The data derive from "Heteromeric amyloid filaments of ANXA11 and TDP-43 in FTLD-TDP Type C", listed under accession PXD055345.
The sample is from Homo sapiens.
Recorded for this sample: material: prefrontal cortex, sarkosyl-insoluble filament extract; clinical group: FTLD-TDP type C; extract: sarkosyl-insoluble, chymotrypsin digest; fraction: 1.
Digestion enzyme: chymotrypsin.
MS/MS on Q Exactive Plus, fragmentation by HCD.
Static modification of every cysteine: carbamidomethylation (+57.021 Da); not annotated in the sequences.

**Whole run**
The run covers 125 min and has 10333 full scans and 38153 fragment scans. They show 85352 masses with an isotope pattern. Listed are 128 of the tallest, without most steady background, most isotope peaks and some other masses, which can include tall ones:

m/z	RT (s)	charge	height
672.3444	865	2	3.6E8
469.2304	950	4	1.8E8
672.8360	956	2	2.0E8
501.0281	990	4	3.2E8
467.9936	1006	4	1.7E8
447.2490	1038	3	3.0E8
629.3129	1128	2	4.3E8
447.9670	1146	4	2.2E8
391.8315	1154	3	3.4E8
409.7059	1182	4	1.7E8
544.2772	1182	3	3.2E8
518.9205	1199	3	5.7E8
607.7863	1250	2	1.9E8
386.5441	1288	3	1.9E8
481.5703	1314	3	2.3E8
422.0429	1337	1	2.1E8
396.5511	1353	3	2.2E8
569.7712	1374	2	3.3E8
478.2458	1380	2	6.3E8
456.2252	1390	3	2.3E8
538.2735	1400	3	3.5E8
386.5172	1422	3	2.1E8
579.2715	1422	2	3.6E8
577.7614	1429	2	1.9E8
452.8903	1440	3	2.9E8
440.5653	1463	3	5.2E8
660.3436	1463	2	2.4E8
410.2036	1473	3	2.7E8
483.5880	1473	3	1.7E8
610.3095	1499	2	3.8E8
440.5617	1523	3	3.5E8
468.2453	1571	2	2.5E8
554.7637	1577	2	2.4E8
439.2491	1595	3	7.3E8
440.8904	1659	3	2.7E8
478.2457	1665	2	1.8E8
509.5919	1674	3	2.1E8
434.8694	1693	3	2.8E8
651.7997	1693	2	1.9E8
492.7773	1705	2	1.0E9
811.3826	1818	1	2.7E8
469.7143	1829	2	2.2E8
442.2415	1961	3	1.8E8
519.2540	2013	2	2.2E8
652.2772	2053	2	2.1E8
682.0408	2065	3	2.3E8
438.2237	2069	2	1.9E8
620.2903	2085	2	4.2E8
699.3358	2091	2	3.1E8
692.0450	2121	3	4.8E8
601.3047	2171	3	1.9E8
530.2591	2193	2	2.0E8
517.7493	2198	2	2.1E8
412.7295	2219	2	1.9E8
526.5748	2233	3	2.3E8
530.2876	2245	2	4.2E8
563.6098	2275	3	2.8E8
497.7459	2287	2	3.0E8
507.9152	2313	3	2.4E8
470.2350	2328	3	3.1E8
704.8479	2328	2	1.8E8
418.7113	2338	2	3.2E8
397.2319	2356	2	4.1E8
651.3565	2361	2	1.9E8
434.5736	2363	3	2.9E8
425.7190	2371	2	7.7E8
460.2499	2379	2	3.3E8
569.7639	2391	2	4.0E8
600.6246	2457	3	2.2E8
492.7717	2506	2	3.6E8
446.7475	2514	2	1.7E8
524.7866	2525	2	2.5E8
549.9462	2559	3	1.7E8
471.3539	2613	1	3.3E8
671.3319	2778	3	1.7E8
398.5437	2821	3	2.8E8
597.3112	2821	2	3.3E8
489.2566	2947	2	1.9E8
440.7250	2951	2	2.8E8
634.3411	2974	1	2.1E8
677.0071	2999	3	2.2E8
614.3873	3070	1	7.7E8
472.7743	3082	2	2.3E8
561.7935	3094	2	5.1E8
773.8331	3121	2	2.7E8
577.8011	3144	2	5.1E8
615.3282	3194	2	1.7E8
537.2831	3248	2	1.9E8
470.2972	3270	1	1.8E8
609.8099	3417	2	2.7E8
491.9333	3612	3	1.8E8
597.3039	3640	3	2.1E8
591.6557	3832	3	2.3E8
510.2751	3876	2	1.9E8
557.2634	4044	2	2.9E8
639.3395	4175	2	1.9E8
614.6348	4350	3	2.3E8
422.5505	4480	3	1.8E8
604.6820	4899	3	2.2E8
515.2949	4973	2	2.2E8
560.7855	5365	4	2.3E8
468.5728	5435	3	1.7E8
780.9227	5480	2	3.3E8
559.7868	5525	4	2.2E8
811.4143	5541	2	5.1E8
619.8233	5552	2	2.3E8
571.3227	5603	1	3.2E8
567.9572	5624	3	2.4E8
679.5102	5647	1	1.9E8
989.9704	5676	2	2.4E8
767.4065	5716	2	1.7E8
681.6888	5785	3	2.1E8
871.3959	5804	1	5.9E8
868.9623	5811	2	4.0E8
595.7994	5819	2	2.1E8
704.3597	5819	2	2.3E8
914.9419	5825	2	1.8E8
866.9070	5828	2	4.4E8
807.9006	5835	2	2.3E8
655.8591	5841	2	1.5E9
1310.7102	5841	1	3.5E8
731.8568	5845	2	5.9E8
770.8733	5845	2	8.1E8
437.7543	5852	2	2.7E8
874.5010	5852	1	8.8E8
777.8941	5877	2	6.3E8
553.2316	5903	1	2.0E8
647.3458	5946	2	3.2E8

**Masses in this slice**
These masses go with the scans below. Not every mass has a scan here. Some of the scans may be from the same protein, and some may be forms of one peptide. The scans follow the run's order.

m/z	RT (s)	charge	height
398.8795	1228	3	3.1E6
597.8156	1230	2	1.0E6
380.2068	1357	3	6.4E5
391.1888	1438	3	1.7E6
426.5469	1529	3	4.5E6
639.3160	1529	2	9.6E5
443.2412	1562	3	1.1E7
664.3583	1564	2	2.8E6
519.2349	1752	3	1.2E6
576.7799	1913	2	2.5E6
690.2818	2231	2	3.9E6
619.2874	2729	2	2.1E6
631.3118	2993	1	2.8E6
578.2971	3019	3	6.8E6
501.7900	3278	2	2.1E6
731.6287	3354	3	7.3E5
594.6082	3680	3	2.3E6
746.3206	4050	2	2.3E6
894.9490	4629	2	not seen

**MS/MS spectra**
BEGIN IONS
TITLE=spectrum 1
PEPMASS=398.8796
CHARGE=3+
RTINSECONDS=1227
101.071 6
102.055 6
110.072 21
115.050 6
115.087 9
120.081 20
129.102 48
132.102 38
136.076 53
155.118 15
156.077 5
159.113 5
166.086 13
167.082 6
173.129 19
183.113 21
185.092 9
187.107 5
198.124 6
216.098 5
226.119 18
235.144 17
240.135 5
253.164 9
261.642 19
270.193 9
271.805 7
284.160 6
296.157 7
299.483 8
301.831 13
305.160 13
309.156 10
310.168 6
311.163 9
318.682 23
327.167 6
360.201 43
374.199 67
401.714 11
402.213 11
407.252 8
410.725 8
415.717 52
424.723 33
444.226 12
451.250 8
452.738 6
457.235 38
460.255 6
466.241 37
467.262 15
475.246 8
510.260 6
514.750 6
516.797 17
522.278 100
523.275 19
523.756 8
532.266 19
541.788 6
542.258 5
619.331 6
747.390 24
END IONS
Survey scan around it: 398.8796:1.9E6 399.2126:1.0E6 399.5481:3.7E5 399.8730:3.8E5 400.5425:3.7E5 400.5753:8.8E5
Peptide: LRHDPQTTNL
ID confidence: 99%
Assigned peaks: 132.102 y1, 270.193 b2, 407.252 b3, 522.278 b4, 261.642 b4^2+, 619.331 b5, 310.168 b5^2+, 747.390 b6, 374.199 b6^2+, 424.723 b7^2+, 475.246 b8^2+, 532.266 b9^2+, 253.164 b2-NH3, 415.717 b7-H2O^2+, 466.241 b8-H2O^2+, 523.756 b9-NH3^2+, 198.124 int(PQ-CO), 216.098 int(TN), 226.119 int(PQ), 309.156 int(PQT-H2O), 327.167 int(PQT), 542.258 int(PQTTN), 101.071 imm Q, 110.072 imm H

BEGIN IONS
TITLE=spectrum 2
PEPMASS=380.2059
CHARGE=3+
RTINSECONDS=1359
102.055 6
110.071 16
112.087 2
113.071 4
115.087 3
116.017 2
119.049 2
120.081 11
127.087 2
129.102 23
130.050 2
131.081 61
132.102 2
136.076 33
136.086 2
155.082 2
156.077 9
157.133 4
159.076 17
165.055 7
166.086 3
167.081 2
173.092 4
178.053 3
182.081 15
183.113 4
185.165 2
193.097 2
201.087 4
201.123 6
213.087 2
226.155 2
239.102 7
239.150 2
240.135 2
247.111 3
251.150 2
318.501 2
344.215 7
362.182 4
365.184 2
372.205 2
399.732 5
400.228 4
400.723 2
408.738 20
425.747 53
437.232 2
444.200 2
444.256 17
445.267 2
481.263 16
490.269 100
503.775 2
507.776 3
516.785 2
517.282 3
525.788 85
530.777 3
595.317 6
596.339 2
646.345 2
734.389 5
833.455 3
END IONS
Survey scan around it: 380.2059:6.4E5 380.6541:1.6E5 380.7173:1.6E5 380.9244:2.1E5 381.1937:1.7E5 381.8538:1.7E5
Peptide: SAEVRTRVGY picked at isotope +1
ID confidence: 99%
Assigned peaks: 182.081 y1, 239.102 y2, 595.317 y5, 425.747 y7^2+, 490.269 y8^2+, 525.788 y9^2+, 159.076 b2, 400.723 b7^2+, 734.389 y6-NH3, 833.455 y7-NH3, 481.263 y8-H2O^2+, 516.785 y9-H2O^2+, 131.081 a2, 173.092 int(AE-CO), 201.087 int(AE), 102.055 imm E, 112.087 imm R-NH3, 136.076 imm Y, 517.282 y9-H2O^2+ M+1

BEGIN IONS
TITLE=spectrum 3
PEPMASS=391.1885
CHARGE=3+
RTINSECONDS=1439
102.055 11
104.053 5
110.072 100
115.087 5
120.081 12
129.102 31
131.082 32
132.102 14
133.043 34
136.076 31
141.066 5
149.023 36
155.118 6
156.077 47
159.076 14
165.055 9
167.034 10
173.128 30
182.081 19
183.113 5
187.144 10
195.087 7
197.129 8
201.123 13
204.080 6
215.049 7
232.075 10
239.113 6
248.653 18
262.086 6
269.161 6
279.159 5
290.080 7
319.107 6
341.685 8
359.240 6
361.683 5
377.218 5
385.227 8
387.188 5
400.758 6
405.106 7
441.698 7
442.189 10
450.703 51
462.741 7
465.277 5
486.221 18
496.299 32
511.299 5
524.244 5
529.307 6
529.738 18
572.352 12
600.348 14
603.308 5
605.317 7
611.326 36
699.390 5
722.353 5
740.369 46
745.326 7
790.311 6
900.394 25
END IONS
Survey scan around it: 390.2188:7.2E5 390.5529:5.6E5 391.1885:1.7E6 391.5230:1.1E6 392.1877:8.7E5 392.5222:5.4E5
Peptide: LSACEDARLH
ID confidence: 99%
Assigned peaks: 156.077 y1, 269.161 y2, 496.299 y4, 248.653 y4^2+, 611.326 y5, 740.369 y6, 900.394 y7, 450.703 y7^2+, 486.221 y8^2+, 529.738 y9^2+, 201.123 b2, 722.353 y6-H2O, 361.683 y6-H2O^2+, 441.698 y7-H2O^2+, 442.189 y7-NH3^2+, 183.113 b2-H2O, 173.128 a2, 131.082 int(SA-CO), 141.066 int(SA-H2O), 159.076 int(SA), 204.080 int(AC-CO), 232.075 int(AC), 262.086 int(CE-CO), 290.080 int(CE), 319.107 int(SAC), 405.106 int(CED), 102.055 imm E, 110.072 imm H, 133.043 imm C(cam)

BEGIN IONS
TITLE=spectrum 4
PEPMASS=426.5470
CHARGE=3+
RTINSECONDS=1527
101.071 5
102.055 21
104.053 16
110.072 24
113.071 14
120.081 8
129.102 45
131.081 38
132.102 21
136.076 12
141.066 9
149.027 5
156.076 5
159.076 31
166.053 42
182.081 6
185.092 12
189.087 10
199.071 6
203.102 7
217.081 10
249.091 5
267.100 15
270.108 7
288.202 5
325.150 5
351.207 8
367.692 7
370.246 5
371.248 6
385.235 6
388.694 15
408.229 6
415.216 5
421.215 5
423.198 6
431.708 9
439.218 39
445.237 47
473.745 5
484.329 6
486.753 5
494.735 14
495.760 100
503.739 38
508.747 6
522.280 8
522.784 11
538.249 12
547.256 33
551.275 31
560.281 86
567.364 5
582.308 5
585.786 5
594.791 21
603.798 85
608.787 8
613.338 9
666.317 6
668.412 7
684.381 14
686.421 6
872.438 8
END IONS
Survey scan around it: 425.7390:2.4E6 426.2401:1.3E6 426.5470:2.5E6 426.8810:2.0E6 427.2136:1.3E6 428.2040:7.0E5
Peptide: ASETGMAGRERL
ID confidence: 99%
Assigned peaks: 132.102 y1, 288.202 y2, 351.207 y6^2+, 445.237 y8^2+, 495.760 y9^2+, 560.281 y10^2+, 603.798 y11^2+, 159.076 b2, 613.338 y5-NH3, 684.381 y6-NH3, 872.438 y8-NH3, 486.753 y9-H2O^2+, 551.275 y10-H2O^2+, 594.791 y11-H2O^2+, 141.066 b2-H2O, 270.108 b3-H2O, 131.081 a2, 189.087 int(SE-CO), 199.071 int(SE-H2O), 217.081 int(SE), 102.055 imm E, 104.053 imm M

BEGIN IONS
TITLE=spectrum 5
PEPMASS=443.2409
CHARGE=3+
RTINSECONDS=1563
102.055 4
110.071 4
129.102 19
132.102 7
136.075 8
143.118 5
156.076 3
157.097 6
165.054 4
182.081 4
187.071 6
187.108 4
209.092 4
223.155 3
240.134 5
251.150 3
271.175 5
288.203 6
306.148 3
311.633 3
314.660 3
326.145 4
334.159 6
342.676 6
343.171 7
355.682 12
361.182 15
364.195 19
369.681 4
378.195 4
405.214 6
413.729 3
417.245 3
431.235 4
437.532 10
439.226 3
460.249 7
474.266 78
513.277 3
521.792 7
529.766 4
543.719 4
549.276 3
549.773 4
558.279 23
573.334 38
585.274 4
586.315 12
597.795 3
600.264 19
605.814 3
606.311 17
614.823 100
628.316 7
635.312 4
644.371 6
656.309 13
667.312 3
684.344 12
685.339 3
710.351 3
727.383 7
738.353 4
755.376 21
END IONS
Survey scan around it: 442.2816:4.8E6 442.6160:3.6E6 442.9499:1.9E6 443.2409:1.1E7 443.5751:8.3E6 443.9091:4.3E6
Peptide: VGERQNAVGERL
ID confidence: 99%
Assigned peaks: 132.102 y1, 288.203 y2, 417.245 y3, 474.266 y4, 573.334 y5, 644.371 y6, 521.792 y9^2+, 586.315 y10^2+, 614.823 y11^2+, 157.097 b2, 684.344 b6, 342.676 b6^2+, 755.376 b7, 378.195 b7^2+, 271.175 y2-NH3, 513.277 y9-NH3^2+, 605.814 y11-H2O^2+, 606.311 y11-NH3^2+, 667.312 b6-NH3, 334.159 b6-NH3^2+, 738.353 b7-NH3, 369.681 b7-NH3^2+, 129.102 a2, 727.383 a7, 187.071 int(GE), 343.171 int(GER), 102.055 imm E

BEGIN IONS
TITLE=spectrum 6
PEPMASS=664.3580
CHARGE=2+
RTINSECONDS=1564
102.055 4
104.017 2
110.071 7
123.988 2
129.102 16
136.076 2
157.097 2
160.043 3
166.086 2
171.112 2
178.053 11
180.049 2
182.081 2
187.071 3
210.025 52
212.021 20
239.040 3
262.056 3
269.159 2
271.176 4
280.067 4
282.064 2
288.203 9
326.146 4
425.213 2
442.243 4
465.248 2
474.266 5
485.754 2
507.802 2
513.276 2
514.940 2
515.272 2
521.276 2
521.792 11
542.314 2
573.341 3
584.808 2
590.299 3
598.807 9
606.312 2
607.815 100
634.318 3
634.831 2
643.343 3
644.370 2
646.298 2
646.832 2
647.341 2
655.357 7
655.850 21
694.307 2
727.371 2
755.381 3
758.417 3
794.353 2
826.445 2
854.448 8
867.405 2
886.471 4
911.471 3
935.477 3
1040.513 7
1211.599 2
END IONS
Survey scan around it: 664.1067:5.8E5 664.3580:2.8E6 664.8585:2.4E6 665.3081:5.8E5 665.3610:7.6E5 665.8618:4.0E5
The same neutral mass as scan 5, at another charge and at about the same time. Recurring here: that scan's b2, b7, y2, y4, y5, y6 and y9^2+.
Peptide: VGERQNAVGERL
ID confidence: 99%
Assigned peaks: 288.203 y2, 474.266 y4, 573.341 y5, 644.370 y6, 758.417 y7, 886.471 y8, 521.792 y9^2+, 157.097 b2, 442.243 b4, 755.381 b7, 854.448 b8, 911.471 b9, 1040.513 b10, 598.807 b11^2+, 271.176 y2-NH3, 513.276 y9-NH3^2+, 1211.599 y11-NH3, 606.312 y11-NH3^2+, 425.213 b4-NH3, 590.299 b11-NH3^2+, 129.102 a2, 655.357 prec-H2O^2+, 655.850 prec-NH3^2+, 102.055 imm E

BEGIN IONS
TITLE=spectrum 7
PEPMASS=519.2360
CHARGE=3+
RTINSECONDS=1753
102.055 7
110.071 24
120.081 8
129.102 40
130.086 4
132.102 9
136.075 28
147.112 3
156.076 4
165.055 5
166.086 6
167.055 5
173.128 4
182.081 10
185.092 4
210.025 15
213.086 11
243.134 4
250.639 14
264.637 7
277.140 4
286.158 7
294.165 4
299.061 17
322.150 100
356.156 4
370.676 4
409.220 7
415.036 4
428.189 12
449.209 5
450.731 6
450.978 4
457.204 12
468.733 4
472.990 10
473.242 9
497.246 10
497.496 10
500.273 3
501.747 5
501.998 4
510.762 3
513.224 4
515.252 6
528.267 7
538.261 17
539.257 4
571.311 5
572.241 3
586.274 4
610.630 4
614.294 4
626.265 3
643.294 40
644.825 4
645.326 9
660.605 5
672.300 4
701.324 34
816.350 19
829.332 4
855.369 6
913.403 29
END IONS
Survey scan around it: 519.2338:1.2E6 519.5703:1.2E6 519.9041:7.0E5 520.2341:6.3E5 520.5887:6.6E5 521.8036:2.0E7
Peptide: HRAYDPDYERAY
ID confidence: 99%
Assigned peaks: 182.081 y1, 409.220 y3, 538.261 y4, 701.324 y5, 816.350 y6, 913.403 y7, 457.204 y7^2+, 294.165 b2, 528.267 b4, 264.637 b4^2+, 643.294 b5, 322.150 b5^2+, 370.676 b6^2+, 855.369 b7, 428.189 b7^2+, 277.140 b2-NH3, 626.265 b5-NH3, 500.273 a4, 185.092 int(DP-CO), 213.086 int(DP), 102.055 imm E, 110.071 imm H, 136.075 imm Y

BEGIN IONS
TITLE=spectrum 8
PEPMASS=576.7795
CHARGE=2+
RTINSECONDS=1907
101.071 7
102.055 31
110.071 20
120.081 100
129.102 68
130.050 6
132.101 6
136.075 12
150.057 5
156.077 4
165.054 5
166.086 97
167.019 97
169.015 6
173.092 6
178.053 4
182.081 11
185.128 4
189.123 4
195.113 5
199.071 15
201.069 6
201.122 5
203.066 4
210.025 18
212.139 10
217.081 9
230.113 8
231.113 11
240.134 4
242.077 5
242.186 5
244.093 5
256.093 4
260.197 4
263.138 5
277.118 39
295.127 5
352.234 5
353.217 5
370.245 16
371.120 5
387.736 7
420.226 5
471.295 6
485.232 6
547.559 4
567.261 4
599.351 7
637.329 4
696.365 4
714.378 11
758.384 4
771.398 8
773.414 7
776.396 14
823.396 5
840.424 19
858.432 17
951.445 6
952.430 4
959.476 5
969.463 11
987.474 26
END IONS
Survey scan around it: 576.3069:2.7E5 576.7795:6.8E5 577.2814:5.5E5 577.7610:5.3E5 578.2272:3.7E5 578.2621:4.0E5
Peptide: KLQTQDGSEF
ID confidence: 99%
Assigned peaks: 166.086 y1, 295.127 y2, 242.186 b2, 370.245 b3, 471.295 b4, 599.351 b5, 714.378 b6, 771.398 b7, 858.432 b8, 987.474 b9, 277.118 y2-H2O, 352.234 b3-H2O, 353.217 b3-NH3, 696.365 b6-H2O, 840.424 b8-H2O, 969.463 b9-H2O, 485.232 b9-H2O^2+, 959.476 a9, 199.071 int(SE-H2O), 217.081 int(SE), 230.113 int(QT), 244.093 int(QD), 101.071 imm Q, 102.055 imm E, 120.081 imm F

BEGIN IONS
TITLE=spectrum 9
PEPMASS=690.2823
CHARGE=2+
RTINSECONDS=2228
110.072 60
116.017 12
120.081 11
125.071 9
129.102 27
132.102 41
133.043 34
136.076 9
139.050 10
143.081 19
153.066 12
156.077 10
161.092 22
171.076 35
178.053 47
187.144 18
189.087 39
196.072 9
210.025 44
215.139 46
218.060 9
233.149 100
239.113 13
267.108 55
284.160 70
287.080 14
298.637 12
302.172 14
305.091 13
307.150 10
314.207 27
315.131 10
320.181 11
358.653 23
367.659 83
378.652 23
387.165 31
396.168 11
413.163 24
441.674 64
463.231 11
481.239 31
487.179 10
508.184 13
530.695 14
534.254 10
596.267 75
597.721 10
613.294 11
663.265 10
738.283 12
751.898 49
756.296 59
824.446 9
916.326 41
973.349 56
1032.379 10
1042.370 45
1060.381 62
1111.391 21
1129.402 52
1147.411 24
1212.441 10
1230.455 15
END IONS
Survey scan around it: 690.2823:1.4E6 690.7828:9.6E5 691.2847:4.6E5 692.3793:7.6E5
Peptide: HETLDCCGSSTL
ID confidence: 99%
Assigned peaks: 132.102 y1, 233.149 y2, 320.181 y3, 267.108 b2, 481.239 b4, 596.267 b5, 756.296 b6, 378.652 b6^2+, 916.326 b7, 973.349 b8, 487.179 b8^2+, 1060.381 b9, 530.695 b9^2+, 1147.411 b10, 215.139 y2-H2O, 302.172 y3-H2O, 463.231 b4-H2O, 738.283 b6-H2O, 1042.370 b9-H2O, 1129.402 b10-H2O, 1230.455 b11-H2O, 239.113 a2, 1032.379 a9, 161.092 int(ST-CO), 171.076 int(ST-H2O), 189.087 int(ST), 218.060 int(CG), 287.080 int(CGS-H2O), 305.091 int(CGS), 110.072 imm H, 133.043 imm C(cam)

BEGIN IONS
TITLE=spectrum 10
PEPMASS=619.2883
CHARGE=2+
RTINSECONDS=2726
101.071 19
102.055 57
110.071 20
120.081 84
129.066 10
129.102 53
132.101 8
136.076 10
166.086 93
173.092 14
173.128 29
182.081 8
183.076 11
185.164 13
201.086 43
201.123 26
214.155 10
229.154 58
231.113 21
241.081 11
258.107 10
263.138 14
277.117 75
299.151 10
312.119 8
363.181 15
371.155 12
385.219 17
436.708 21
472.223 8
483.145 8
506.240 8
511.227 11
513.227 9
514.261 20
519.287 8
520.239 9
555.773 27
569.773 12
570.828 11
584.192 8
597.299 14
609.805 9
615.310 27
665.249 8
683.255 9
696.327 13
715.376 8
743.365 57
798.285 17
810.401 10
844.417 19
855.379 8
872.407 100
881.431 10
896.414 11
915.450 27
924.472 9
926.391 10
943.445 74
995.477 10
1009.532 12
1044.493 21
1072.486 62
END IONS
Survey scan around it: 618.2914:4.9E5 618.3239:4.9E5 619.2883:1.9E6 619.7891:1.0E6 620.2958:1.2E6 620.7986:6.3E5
Peptide: RLDETQEAEF
ID confidence: 99%
Assigned peaks: 166.086 y1, 385.219 b3, 514.261 b4, 615.310 b5, 743.365 b6, 872.407 b7, 436.708 b7^2+, 943.445 b8, 472.223 b8^2+, 1072.486 b9, 277.117 y2-H2O, 597.299 b5-H2O, 299.151 b5-H2O^2+, 363.181 b6-H2O^2+, 855.379 b7-NH3, 715.376 a6, 844.417 a7, 915.450 a8, 1044.493 a9, 173.092 int(EA-CO), 183.076 int(EA-H2O), 201.086 int(EA), 258.107 int(QE), 101.071 imm Q, 102.055 imm E, 120.081 imm F

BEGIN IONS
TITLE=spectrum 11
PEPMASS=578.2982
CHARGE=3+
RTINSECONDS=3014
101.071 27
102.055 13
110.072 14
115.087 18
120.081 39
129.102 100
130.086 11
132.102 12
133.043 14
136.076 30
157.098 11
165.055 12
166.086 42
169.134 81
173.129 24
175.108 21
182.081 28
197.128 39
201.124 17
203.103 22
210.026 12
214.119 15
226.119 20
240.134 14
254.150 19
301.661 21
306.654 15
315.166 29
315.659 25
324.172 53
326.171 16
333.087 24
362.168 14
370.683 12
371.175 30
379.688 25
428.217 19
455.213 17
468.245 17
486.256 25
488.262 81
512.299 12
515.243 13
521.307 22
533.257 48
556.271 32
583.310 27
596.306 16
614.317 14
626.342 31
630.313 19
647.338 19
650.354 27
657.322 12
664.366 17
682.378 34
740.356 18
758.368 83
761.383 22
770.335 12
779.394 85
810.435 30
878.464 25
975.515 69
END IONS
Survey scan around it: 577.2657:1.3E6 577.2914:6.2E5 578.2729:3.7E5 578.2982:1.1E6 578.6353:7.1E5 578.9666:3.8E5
Peptide: TTKDSPQPVEEKVGAF
ID confidence: 99%
Assigned peaks: 166.086 y1, 521.307 y5, 650.354 y6, 779.394 y7, 878.464 y8, 975.515 y9, 488.262 y9^2+, 203.103 b2, 533.257 b5, 630.313 b6, 315.659 b6^2+, 758.368 b7, 379.688 b7^2+, 428.217 b8^2+, 761.383 y7-H2O, 157.098 b3-H2O^2+, 515.243 b5-H2O, 306.654 b6-H2O^2+, 740.356 b7-H2O, 370.683 b7-H2O^2+, 371.175 b7-NH3^2+, 175.108 a2, 169.134 int(PV-CO), 197.128 int(PV), 226.119 int(PQ), 326.171 int(PVE), 455.213 int(PVEE), 486.256 int(VEEK), 583.310 int(PVEEK), 682.378 int(PVEEKV), 101.071 imm Q, 102.055 imm E, 120.081 imm F

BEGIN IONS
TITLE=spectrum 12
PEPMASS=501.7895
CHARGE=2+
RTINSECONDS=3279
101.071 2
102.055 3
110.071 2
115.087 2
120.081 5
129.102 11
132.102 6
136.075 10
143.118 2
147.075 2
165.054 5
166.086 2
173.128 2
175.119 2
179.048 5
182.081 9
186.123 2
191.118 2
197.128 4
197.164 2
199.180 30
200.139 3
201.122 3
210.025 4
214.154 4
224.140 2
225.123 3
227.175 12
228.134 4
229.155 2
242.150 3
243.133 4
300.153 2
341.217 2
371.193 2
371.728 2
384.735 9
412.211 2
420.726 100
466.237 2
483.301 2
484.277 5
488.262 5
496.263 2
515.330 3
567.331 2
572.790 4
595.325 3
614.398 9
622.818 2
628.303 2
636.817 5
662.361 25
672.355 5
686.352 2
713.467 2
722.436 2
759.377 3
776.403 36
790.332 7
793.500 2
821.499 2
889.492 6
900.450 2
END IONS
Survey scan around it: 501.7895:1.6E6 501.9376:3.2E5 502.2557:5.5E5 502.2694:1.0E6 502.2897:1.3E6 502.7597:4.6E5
Peptide: LLNPRQVY
ID confidence: 99%
Assigned peaks: 182.081 y1, 662.361 y5, 776.403 y6, 889.492 y7, 227.175 b2, 341.217 b3, 722.436 b6, 821.499 b7, 759.377 y6-NH3, 199.180 a2, 793.500 a7, 496.263 int(NPRQ), 101.071 imm Q, 136.075 imm Y

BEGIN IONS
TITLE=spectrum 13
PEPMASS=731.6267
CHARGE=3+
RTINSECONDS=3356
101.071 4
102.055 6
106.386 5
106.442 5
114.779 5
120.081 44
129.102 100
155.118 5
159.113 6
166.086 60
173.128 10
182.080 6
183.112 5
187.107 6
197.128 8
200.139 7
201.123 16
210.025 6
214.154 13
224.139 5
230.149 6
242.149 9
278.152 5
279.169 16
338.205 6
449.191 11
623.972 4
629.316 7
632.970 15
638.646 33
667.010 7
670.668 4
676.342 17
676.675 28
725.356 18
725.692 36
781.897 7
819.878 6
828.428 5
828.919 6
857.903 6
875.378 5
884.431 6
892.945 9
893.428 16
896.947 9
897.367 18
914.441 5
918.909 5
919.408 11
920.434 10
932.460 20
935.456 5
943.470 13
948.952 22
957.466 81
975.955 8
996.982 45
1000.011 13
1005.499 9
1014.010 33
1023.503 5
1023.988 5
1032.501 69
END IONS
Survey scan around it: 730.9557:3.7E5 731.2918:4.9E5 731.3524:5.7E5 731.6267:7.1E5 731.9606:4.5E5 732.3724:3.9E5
Peptide: no peptide assigned

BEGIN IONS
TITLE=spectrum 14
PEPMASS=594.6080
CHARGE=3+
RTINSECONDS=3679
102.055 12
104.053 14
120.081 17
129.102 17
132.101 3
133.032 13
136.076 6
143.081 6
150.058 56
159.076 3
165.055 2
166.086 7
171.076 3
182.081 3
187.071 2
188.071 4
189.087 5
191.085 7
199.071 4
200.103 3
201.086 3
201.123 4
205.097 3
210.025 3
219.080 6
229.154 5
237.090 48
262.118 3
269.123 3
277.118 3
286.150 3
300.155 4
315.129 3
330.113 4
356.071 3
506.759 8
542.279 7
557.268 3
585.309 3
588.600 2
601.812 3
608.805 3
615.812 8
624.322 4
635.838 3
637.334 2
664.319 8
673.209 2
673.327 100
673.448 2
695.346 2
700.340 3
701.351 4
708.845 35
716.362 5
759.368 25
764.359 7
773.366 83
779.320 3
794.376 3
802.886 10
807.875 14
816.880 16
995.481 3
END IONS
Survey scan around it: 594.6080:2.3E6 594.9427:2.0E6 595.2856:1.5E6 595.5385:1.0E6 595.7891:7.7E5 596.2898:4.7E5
Peptide: ERQAREIEAFDAESM
ID confidence: 99%
Assigned peaks: 150.058 y1, 237.090 y2, 286.150 b2, 506.759 b8^2+, 542.279 b9^2+, 615.812 b10^2+, 673.327 b11^2+, 708.845 b12^2+, 773.366 b13^2+, 816.880 b14^2+, 219.080 y2-H2O, 269.123 b2-NH3, 624.322 b5-NH3, 995.481 b8-NH3, 664.319 b11-H2O^2+, 764.359 b13-H2O^2+, 807.875 b14-H2O^2+, 102.055 a1, 588.600 prec-H2O^3+, 159.076 int(DA-CO), 187.071 int(DA), 200.103 int(QA), 201.086 int(EA), 104.053 imm M, 120.081 imm F

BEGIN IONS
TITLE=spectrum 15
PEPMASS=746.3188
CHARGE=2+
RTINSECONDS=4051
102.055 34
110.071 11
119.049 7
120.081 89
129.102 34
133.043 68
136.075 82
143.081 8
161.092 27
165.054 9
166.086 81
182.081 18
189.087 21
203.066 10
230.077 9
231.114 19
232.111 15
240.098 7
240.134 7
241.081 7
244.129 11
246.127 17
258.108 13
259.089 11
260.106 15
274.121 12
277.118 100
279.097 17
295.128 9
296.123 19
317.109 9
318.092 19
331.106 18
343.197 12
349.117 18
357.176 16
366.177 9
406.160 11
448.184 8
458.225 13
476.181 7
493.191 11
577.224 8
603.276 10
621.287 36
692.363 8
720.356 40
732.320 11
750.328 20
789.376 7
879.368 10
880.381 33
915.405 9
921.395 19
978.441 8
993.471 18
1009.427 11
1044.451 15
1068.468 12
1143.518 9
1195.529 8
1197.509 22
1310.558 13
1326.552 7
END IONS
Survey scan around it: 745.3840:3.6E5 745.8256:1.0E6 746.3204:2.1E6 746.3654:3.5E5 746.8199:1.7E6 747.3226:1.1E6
Peptide: TSCVEKTDFEEF
ID confidence: 99%
Assigned peaks: 166.086 y1, 295.128 y2, 915.405 y7, 1044.451 y8, 1143.518 y9, 189.087 b2, 349.117 b3, 448.184 b4, 577.224 b5, 921.395 b8, 1068.468 b9, 1197.509 b10, 1326.552 b11, 277.118 y2-H2O, 406.160 y3-H2O, 331.106 b3-H2O, 161.092 a2, 476.181 int(SCVE), 493.191 int(TDFE), 102.055 imm E, 120.081 imm F, 133.043 imm C(cam)

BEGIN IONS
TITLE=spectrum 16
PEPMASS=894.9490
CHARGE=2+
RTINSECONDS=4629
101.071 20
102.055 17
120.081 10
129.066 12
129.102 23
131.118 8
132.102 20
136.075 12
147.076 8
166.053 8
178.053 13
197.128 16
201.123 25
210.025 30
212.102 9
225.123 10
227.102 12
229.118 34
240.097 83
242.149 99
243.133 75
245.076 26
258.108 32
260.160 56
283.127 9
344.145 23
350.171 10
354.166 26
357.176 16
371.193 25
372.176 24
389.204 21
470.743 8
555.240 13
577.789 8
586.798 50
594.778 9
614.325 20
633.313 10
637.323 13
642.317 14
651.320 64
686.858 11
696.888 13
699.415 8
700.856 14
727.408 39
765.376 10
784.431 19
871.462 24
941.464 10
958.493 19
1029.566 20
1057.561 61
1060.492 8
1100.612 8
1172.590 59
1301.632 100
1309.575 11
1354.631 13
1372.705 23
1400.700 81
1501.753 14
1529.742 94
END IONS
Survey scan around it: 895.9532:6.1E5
Peptide: LQSRELGSSVDEVEQL
ID confidence: 99%
Assigned peaks: 132.102 y1, 260.160 y2, 389.204 y3, 242.149 b2, 614.325 b5, 727.408 b6, 784.431 b7, 871.462 b8, 958.493 b9, 1057.561 b10, 1172.590 b11, 586.798 b11^2+, 1301.632 b12, 651.320 b12^2+, 1400.700 b13, 700.856 b13^2+, 1529.742 b14, 765.376 b14^2+, 243.133 y2-NH3, 371.193 y3-H2O, 372.176 y3-NH3, 225.123 b2-NH3, 941.464 b9-NH3, 470.743 b9-H2O^2+, 577.789 b11-H2O^2+, 642.317 b12-H2O^2+, 699.415 a6, 1029.566 a10, 1372.705 a13, 1501.753 a14, 201.123 int(EV-CO), 229.118 int(EV), 240.097 int(EQ-H2O), 245.076 int(DE), 258.108 int(EQ), 344.145 int(VDE), 357.176 int(VEQ), 101.071 imm Q, 102.055 imm E

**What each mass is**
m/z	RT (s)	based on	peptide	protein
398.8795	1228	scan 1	LRHDPQTTNL	CD81
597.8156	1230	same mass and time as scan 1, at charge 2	LRHDPQTTNL	CD81
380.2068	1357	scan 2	SAEVRTRVGY picked at isotope +1	SPTBN4
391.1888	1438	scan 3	LSACEDARLH	SPTBN4
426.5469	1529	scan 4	ASETGMAGRERL	SPTBN4
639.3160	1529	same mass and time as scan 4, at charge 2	ASETGMAGRERL	SPTBN4
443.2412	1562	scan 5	VGERQNAVGERL	SPTBN4
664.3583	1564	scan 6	VGERQNAVGERL	SPTBN4
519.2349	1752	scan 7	HRAYDPDYERAY	TJP2
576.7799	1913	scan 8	KLQTQDGSEF	SPTBN4
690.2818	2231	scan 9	HETLDCCGSSTL	CD81
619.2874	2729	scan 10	RLDETQEAEF	TAOK2
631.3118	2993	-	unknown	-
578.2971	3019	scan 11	TTKDSPQPVEEKVGAF	UQCC1
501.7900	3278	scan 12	LLNPRQVY	DGKB
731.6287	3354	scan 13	unknown	-
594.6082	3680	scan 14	ERQAREIEAFDAESM	TAOK2
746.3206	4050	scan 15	TSCVEKTDFEEF	UQCC1
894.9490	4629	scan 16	LQSRELGSSVDEVEQL	SPTBN4

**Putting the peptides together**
- Scans 1 and 9: 2 peptides of CD81 antigen (CD81, P60033). These scans cover residues 35-44 and 151-162 of its 236 residues.
- Scans 2, 3, 4, 5, 6, 8 and 16: 6 peptides of Spectrin beta chain, non-erythrocytic 4 (SPTBN4, Q9H254). These scans cover residues 1486-1497, 1773-1784, 1928-1937, 2071-2086, 2169-2178 and 2496-2505 of its 2564 residues.
- Scans 10 and 14: 2 peptides of Isoform 2 of Serine/threonine-protein kinase TAO2 (TAOK2, Q9UL54-2). These scans cover residues 817-826 and 897-911 of its 1049 residues.
- Scans 11 and 15: 2 peptides of Ubiquinol-cytochrome c reductase complex assembly factor 1 (UQCC1, Q9NVA1). These scans cover residues 78-93 and 122-133 of its 299 residues.